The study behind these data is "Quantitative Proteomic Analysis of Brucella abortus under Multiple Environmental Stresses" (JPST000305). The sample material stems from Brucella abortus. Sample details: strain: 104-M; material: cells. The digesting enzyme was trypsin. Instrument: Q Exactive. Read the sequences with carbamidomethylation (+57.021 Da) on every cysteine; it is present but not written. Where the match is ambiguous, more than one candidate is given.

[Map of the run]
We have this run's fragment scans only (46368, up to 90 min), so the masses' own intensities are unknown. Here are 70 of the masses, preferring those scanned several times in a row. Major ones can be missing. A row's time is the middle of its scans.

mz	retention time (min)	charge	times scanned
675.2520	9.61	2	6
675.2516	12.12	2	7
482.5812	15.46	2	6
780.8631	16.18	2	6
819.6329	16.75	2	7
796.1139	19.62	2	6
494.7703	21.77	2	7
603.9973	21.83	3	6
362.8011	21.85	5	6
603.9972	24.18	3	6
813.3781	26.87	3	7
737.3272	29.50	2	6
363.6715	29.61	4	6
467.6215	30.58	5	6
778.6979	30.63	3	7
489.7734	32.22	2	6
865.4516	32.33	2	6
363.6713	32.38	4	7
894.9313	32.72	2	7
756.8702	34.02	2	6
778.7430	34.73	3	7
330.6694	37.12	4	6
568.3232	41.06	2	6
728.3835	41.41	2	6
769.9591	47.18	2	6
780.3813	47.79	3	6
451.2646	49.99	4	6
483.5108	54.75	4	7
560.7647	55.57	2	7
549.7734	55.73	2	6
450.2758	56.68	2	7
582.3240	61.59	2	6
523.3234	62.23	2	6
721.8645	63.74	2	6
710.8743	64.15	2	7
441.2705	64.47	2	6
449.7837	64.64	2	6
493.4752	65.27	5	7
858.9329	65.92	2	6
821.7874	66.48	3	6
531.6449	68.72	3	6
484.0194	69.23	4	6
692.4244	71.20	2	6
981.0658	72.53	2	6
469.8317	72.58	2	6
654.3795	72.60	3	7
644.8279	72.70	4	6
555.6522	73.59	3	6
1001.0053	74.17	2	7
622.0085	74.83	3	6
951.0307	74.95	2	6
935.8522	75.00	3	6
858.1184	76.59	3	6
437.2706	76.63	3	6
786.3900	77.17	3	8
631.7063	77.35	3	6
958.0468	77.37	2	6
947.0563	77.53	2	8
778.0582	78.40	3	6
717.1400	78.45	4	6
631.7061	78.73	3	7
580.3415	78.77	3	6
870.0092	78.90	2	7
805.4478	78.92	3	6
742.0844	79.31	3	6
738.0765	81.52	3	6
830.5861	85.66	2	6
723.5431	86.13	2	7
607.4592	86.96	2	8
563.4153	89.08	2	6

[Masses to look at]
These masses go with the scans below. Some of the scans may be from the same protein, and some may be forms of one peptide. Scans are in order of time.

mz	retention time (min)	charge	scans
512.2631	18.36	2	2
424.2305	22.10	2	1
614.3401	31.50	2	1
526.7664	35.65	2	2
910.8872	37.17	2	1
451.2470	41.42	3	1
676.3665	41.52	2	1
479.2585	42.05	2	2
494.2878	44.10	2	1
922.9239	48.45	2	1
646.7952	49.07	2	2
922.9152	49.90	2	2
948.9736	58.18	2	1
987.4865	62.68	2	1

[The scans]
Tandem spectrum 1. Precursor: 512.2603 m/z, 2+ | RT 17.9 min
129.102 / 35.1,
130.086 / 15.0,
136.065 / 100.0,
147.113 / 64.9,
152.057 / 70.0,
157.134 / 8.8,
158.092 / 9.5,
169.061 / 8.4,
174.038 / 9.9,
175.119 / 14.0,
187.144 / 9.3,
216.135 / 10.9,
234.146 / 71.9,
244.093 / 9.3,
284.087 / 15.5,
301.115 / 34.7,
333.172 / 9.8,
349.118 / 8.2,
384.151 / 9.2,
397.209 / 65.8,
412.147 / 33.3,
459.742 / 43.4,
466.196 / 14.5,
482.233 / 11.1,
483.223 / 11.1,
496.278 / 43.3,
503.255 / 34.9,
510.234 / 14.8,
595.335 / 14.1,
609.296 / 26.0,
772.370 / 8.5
Assignment: QGDQVVYSK 99%
Fragment ions: 129.10 y1-H2O, 130.09 y1-NH3, 147.11 y1, 158.09 a2, 169.06 b2-NH3, 216.14 y2-H2O, 234.15 y2, 244.09 int. DQ, 284.09 b3-NH3, 301.12 b3, 397.21 y3, 412.15 b4-NH3, 496.28 y4, 503.26 parent-H2O^2+, 510.23 b5-H2O, 609.30 b6-H2O, 772.37 b7-H2O

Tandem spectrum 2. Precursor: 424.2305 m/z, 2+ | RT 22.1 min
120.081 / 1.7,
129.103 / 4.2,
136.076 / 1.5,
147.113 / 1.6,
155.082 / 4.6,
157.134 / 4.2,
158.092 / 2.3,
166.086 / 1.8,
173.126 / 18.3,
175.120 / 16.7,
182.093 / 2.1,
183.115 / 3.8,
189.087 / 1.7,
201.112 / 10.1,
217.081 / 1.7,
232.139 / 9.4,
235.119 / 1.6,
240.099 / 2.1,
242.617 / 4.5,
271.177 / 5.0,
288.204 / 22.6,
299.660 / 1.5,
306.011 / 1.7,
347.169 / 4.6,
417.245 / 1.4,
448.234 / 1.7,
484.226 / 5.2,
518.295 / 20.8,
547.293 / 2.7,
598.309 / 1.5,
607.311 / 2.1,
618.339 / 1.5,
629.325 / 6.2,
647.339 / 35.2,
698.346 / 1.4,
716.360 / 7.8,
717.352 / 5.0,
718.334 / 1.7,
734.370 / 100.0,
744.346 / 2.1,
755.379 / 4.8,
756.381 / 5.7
Assignment: ISETELR 70%; or ISETEIR 25%
I/L variants: identical fragment masses.
Fragment ions (top candidate): 158.09 y1-NH3, 175.12 y1, 183.12 b2-H2O, 189.09 int. SE-CO, 217.08 int. SE, 271.18 y2-NH3, 288.20 y2, 417.25 y3, 518.30 y4, 629.33 y5-H2O, 647.34 y5, 716.36 y6-H2O, 734.37 y6

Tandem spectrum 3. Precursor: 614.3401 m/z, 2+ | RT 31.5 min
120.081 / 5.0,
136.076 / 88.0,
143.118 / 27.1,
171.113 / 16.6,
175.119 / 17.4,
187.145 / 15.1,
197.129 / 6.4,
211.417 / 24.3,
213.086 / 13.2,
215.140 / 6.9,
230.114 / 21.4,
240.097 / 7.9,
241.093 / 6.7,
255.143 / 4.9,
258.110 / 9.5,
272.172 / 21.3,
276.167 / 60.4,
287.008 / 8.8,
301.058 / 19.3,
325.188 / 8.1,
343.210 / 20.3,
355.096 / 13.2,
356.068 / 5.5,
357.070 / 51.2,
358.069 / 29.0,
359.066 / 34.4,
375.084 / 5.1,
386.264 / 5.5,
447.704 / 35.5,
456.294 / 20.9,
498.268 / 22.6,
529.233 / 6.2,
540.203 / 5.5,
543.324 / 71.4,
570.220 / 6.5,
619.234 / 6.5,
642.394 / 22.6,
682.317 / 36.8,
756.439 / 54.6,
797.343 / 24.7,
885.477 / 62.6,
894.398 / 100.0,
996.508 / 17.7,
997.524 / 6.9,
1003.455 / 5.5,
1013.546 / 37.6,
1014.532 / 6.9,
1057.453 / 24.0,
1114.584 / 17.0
Assignment: ITQENVSIAPR 99%
Fragment ions: 175.12 y1, 187.15 a2, 197.13 b2-H2O, 215.14 b2, 255.14 y2-NH3, 272.17 y2, 325.19 b3-H2O, 343.21 y3, 456.29 y4, 498.27 y9-H2O^2+, 543.32 y5, 642.39 y6, 756.44 y7, 885.48 b8, 996.51 y9-NH3, 1013.55 y9, 1114.58 y10

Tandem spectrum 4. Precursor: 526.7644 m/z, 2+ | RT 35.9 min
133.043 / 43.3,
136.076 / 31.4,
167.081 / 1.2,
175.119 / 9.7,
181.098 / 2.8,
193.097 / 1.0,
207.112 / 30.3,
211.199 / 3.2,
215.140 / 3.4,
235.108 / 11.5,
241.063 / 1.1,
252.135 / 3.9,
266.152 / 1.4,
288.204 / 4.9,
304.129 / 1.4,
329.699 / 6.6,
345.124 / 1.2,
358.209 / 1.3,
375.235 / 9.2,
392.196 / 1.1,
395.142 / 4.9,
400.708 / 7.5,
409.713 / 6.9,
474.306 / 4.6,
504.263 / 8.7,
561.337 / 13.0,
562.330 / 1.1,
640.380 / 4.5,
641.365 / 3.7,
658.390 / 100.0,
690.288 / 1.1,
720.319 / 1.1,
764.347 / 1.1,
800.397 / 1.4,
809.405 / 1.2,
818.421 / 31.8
Assignment: AYCPSVSLR 99%
Fragment ions: 133.04 imm C(cam), 136.08 imm Y, 175.12 y1, 207.11 a2, 235.11 b2, 288.20 y2, 329.70 y6^2+, 345.12 int. CPS, 358.21 y3-NH3, 375.24 y3, 395.14 b3, 400.71 y7-H2O^2+, 409.71 y7^2+, 474.31 y4, 561.34 y5, 640.38 y6-H2O, 641.37 y6-NH3, 658.39 y6, 818.42 y7

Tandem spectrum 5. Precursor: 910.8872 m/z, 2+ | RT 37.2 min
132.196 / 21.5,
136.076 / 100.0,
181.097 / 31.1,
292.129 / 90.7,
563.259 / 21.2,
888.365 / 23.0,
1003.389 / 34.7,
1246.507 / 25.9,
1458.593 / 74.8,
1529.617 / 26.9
Assignment: YQAPDGSVDYYNEDGK 90%
Fragment ions: 136.08 imm Y, 292.13 b2, 888.37 y7, 1003.39 y8, 1246.51 y11, 1458.59 y13, 1529.62 y14

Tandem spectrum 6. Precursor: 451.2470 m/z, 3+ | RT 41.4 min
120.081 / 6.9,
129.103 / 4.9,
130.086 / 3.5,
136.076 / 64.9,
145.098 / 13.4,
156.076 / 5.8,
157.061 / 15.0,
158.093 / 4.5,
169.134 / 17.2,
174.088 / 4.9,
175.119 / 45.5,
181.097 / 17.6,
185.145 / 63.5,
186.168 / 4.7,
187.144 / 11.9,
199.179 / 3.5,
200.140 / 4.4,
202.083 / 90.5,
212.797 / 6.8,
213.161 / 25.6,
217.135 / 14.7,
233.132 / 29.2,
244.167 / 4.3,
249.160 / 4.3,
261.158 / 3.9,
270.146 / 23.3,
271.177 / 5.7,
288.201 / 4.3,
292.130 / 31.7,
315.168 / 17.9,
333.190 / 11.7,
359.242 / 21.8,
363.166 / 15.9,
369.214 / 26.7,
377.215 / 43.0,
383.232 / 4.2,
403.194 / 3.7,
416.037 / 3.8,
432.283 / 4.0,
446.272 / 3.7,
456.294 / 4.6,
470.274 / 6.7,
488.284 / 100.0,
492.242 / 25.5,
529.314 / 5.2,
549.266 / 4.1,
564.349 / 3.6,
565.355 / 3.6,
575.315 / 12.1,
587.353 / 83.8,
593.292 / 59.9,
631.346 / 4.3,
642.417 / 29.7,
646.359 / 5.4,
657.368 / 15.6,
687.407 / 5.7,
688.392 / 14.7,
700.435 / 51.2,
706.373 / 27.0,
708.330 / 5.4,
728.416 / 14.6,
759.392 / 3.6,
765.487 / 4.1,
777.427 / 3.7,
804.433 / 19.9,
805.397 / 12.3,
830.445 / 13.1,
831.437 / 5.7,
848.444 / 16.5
Assignment: VIYQAALTDTTR 99%
Fragment ions: 136.08 imm Y, 158.09 y1-NH3, 175.12 y1, 213.16 b2, 363.17 int. YQA, 377.22 y3, 492.24 y4, 575.32 b5, 593.29 y5, 646.36 b6, 706.37 y6, 759.39 y7-H2O, 830.45 y8-H2O, 831.44 y8-NH3, 848.44 y8

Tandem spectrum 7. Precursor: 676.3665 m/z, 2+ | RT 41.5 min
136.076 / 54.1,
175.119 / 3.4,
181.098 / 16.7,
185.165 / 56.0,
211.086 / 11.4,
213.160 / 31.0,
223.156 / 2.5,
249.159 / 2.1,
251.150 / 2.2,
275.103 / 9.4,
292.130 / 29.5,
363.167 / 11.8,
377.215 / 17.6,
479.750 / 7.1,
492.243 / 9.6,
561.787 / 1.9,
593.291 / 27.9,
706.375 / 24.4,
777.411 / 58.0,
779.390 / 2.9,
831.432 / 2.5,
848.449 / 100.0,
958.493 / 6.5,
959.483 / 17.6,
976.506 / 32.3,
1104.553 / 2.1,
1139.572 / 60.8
Same neutral mass as scan 6, at another charge and at about the same time. Recurring here: that scan's b2, y1, y3, y4, y5, y6 and y8.
Assignment: VIYQAALTDTTR 99%
Fragment ions: 136.08 imm Y, 175.12 y1, 185.17 a2, 213.16 b2, 292.13 int. YQ, 363.17 int. YQA, 377.22 y3, 479.75 y9-H2O^2+, 492.24 y4, 593.29 y5, 706.38 y6, 777.41 y7, 848.45 y8, 958.49 b9-NH3, 959.48 y9-NH3, 976.51 y9, 1139.57 y10

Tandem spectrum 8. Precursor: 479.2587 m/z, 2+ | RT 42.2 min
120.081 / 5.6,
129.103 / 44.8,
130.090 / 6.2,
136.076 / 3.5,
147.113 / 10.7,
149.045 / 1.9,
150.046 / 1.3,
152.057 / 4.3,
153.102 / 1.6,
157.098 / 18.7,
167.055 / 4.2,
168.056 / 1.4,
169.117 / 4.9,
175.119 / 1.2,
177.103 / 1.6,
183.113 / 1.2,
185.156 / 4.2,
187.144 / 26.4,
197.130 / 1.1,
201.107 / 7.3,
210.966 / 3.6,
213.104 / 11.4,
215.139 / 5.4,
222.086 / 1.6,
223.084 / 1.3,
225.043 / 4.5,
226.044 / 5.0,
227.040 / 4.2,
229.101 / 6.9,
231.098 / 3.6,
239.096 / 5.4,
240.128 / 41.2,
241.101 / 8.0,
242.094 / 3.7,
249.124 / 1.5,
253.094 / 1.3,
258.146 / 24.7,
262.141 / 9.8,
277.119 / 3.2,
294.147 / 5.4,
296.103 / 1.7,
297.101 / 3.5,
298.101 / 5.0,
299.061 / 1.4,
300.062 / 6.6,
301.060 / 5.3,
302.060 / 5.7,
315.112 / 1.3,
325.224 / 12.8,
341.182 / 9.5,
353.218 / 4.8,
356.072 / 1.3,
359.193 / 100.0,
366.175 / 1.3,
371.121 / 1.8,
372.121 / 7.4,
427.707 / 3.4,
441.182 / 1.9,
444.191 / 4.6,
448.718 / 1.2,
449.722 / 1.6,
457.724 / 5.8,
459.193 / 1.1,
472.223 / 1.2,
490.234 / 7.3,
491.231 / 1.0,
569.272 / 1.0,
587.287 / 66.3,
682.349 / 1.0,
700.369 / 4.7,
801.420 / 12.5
Assignment: GVTIPMPDK 99%
Fragment ions: 129.10 a2, 147.11 y1, 157.10 b2, 187.14 int. TI-CO, 197.13 int. TI-H2O, 201.11 int. PM-CO, 215.14 int. TI, 229.10 int. PM, 258.15 b3, 262.14 y2, 294.15 y5^2+, 341.18 y3-H2O, 353.22 b4-H2O, 359.19 y3, 441.18 int. PMPD, 472.22 y4-H2O, 490.23 y4, 569.27 y5-H2O, 587.29 y5, 700.37 y6, 801.42 y7

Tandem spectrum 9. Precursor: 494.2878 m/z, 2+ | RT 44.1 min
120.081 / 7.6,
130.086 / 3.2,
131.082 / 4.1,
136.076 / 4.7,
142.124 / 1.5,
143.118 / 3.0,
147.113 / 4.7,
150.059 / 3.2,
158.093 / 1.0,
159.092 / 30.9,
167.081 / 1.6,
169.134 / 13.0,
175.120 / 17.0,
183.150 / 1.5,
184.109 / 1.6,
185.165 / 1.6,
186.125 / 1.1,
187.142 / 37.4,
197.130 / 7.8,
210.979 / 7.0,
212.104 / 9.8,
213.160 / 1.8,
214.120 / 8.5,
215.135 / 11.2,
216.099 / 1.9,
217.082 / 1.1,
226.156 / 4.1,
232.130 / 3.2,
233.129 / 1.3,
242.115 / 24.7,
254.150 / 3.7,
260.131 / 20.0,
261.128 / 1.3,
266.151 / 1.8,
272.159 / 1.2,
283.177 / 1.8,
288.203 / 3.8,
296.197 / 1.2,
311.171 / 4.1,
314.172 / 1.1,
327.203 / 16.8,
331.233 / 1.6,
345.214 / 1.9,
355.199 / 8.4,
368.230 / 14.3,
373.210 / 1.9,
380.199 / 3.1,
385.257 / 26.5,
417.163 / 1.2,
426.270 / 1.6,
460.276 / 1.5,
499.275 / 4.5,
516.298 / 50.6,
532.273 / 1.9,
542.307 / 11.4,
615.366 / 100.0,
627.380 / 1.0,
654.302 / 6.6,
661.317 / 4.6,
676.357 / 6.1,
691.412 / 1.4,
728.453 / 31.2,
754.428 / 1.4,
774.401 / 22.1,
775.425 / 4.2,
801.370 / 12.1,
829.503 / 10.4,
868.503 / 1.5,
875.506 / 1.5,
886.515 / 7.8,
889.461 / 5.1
Assignment: TGTIVMPIR 99%
Fragment ions: 131.08 a2, 158.09 y1-NH3, 175.12 y1, 185.17 int. IV-CO, 213.16 int. IV, 232.13 a3, 242.12 b3-H2O, 254.15 int. GTI-H2O, 272.16 int. GTI, 288.20 y2, 345.21 a4, 355.20 b4-H2O, 368.23 y3-NH3, 373.21 b4, 385.26 y3, 499.28 y4-NH3, 516.30 y4, 615.37 y5, 728.45 y6, 829.50 y7, 868.50 y8-H2O, 886.52 y8

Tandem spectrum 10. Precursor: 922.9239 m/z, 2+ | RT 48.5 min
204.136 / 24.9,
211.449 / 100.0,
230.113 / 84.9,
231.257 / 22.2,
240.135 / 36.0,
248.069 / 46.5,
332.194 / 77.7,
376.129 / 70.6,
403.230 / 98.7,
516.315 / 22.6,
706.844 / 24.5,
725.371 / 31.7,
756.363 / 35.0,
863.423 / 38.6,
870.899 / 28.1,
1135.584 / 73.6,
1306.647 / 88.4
Assignment: SCQYGNGTLTMDIAGAGK with an M+1 precursor 85%
Fragment ions: 204.14 y2, 248.07 b2, 332.19 y4, 376.13 b3, 403.23 y5, 516.32 y6, 863.42 y9

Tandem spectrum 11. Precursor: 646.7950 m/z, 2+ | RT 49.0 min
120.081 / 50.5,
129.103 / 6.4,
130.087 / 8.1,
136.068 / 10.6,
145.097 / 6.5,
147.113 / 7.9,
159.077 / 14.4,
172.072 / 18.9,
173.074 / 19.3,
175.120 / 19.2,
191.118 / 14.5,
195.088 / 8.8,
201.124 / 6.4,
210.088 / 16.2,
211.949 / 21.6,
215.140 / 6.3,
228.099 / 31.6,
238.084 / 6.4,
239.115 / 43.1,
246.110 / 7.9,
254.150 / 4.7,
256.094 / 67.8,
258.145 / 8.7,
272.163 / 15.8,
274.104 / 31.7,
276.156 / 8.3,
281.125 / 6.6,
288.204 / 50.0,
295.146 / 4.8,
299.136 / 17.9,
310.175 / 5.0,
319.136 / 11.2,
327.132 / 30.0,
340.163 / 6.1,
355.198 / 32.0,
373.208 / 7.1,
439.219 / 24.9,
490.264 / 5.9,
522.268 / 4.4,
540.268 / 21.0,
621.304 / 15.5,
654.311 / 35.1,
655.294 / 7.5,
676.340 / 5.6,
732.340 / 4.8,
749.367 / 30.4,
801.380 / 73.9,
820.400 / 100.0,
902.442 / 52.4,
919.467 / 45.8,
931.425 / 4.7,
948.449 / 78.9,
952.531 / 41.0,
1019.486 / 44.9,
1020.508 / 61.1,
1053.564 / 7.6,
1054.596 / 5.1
Assignment: DGTAFFNTYEK 99%
Fragment ions: 120.08 imm F, 129.10 y1-H2O, 130.09 y1-NH3, 147.11 y1, 246.11 a3, 256.09 b3-H2O, 258.15 y2-H2O, 274.10 b3, 276.16 y2, 327.13 b4-H2O, 439.22 y3, 540.27 y4, 654.31 y5, 801.38 y6, 931.43 y7-NH3, 948.45 y7, 1019.49 y8

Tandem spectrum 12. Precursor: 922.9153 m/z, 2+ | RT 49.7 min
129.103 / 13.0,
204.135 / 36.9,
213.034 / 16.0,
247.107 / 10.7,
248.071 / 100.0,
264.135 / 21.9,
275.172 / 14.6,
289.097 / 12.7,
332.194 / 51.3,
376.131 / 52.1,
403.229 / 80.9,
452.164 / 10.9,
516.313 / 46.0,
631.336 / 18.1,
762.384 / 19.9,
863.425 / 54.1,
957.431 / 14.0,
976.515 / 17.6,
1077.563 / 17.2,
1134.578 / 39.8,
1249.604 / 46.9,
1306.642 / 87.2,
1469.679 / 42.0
Assignment: SCQYGN[Deamidated]GTLTMDIAGAGK 98%
Fragment ions: 129.10 y1-H2O, 204.14 y2, 248.07 b2, 275.17 y3, 289.10 int. CQ, 332.19 y4, 376.13 b3, 403.23 y5, 452.16 int. CQY, 516.31 y6, 631.34 y7, 762.38 y8, 863.43 y9, 976.52 y10, 1077.56 y11, 1134.58 y12, 1249.60 y13, 1306.64 y14, 1469.68 y15

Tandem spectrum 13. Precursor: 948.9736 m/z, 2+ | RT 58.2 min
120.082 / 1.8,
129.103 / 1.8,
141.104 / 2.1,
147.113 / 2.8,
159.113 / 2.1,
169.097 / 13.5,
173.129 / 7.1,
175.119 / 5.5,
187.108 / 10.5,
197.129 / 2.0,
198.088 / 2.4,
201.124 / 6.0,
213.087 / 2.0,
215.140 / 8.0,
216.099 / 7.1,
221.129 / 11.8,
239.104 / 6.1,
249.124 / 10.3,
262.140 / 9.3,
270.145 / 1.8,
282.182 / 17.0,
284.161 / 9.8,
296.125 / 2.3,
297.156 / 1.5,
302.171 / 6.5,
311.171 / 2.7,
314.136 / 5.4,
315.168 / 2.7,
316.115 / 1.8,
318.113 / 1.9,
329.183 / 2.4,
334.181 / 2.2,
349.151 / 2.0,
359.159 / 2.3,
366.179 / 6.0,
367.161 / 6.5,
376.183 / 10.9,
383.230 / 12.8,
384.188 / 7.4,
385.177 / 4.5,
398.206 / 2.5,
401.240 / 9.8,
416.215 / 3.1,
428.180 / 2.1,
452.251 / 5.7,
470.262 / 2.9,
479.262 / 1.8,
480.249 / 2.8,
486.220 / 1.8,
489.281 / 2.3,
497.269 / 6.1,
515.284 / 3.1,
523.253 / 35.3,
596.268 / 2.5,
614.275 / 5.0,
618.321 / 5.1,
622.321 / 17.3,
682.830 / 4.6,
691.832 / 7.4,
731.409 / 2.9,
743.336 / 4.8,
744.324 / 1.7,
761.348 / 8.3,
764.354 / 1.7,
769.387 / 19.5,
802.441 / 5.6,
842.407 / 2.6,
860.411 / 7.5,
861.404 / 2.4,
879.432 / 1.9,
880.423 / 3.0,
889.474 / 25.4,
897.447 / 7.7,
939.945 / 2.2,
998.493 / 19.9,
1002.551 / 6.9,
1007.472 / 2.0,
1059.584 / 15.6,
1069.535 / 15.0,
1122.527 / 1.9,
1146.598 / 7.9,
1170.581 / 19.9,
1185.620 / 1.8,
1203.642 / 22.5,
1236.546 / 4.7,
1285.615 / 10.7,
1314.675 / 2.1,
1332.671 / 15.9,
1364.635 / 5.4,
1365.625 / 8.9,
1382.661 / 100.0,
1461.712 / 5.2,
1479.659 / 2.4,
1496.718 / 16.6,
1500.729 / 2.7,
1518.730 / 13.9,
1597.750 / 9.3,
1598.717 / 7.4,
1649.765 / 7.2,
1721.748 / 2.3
Assignment: VSITNPDTATQFVFNDK 99%
Fragment ions: 120.08 imm F, 129.10 y1-H2O, 147.11 y1, 159.11 a2, 169.10 b2-H2O, 173.13 int. SI-CO, 187.11 b2, 197.13 int. IT-H2O, 198.09 int. TN-H2O, 201.12 int. SI, 213.09 int. PD, 215.14 int. IT, 216.10 int. TN, 262.14 y2, 282.18 b3-H2O, 284.16 int. SIT-H2O, 296.13 int. PDT-H2O, 302.17 int. SIT, 311.17 int. ITN-H2O, 314.14 int. PDT, 329.18 int. ITN, 359.16 y3-NH3, 376.18 y3, 383.23 b4-H2O, 401.24 b4, 416.22 int. SITN, 428.18 int. TNPD, 486.22 int. PDTAT, 497.27 b5-H2O, 515.28 b5, 523.25 y4, 614.28 int. PDTATQ, 622.32 y5, 682.83 y12-H2O^2+, 691.83 y12^2+, 769.39 y6, 879.43 y7-H2O, 880.42 y7-NH3, 897.45 y7, 998.49 y8, 1069.54 y9, 1170.58 y10, 1285.62 y11, 1365.63 y12-NH3, 1382.66 y12, 1597.75 y14
Looks chimeric with: TFMGEEGSGISAIETAAAR (2+), giving 175.12 y1, 249.12 b2, 489.28 y5, 618.32 y6, 731.41 y7, 802.44 y8, 889.47 y9, 1059.58 y11, 1203.64 y13, 1332.67 y14, 1461.71 y15

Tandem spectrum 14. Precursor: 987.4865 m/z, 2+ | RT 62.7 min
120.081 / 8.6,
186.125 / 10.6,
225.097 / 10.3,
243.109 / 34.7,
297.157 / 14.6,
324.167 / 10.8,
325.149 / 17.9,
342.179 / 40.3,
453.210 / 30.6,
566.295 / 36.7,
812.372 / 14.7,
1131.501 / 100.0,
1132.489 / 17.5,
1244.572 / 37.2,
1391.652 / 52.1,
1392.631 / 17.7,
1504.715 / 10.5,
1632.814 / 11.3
Assignment: QNVQIFIGFDEGTYNTK 90%
Fragment ions: 120.08 imm F, 225.10 b2-H2O, 243.11 b2, 324.17 b3-H2O, 325.15 b3-NH3, 342.18 b3, 453.21 b4-NH3, 566.30 b5-NH3, 812.37 y7, 1131.50 y10, 1244.57 y11, 1391.65 y12, 1504.72 y13, 1632.81 y14

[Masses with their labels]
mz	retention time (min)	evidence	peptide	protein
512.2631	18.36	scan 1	QGDQVVYSK	Lipoprotein, hypothetical (Q57EN5)
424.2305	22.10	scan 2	ISETELR (I or L uncertain)	Lipoprotein, hypothetical (Q57EN5)
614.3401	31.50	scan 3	ITQENVSIAPR	Peptidase, M23/M37 family (Q57B30)
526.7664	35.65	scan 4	AYCPSVSLR	Lipoprotein, hypothetical (Q57EN5)
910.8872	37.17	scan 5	YQAPDGSVDYYNEDGK	Peptidase, M23/M37 family (Q57B30)
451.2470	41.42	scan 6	VIYQAALTDTTR	Lipoprotein, hypothetical (Q57EN5)
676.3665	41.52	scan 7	VIYQAALTDTTR	Lipoprotein, hypothetical (Q57EN5)
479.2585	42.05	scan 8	GVTIPMPDK	Lipoprotein, hypothetical (Q57EN5)
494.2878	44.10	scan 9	TGTIVMPIR	Lipoprotein, hypothetical (Q57EN5)
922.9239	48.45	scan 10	SCQYGNGTLTMDIAGAGK with an M+1 precursor	Lipoprotein, hypothetical (Q57EN5)
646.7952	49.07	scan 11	DGTAFFNTYEK	Lipoprotein, hypothetical (Q57EN5)
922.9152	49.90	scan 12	SCQYGN[Deamidated]GTLTMDIAGAGK	Lipoprotein, hypothetical (Q57EN5)
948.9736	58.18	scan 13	VSITNPDTATQFVFNDK	Lipoprotein, hypothetical (Q57EN5)
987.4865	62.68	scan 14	QNVQIFIGFDEGTYNTK	Lipoprotein, hypothetical (Q57EN5)

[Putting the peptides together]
- Scans 1, 2, 4, 6, 7, 8, 9, 10, 11, 12, 13 and 14: 10 peptides of Lipoprotein, hypothetical (BruAb1_0508, Q57EN5). These scans cover residues 50-76, 85-114, 123-131, 136-144 and 150-192 of its 192 residues.
- Scans 3 and 5: 2 peptides of Peptidase, M23/M37 family (BruAb1_1840, Q57B30). These scans cover residues 246-256 and 460-475 of its 651 residues.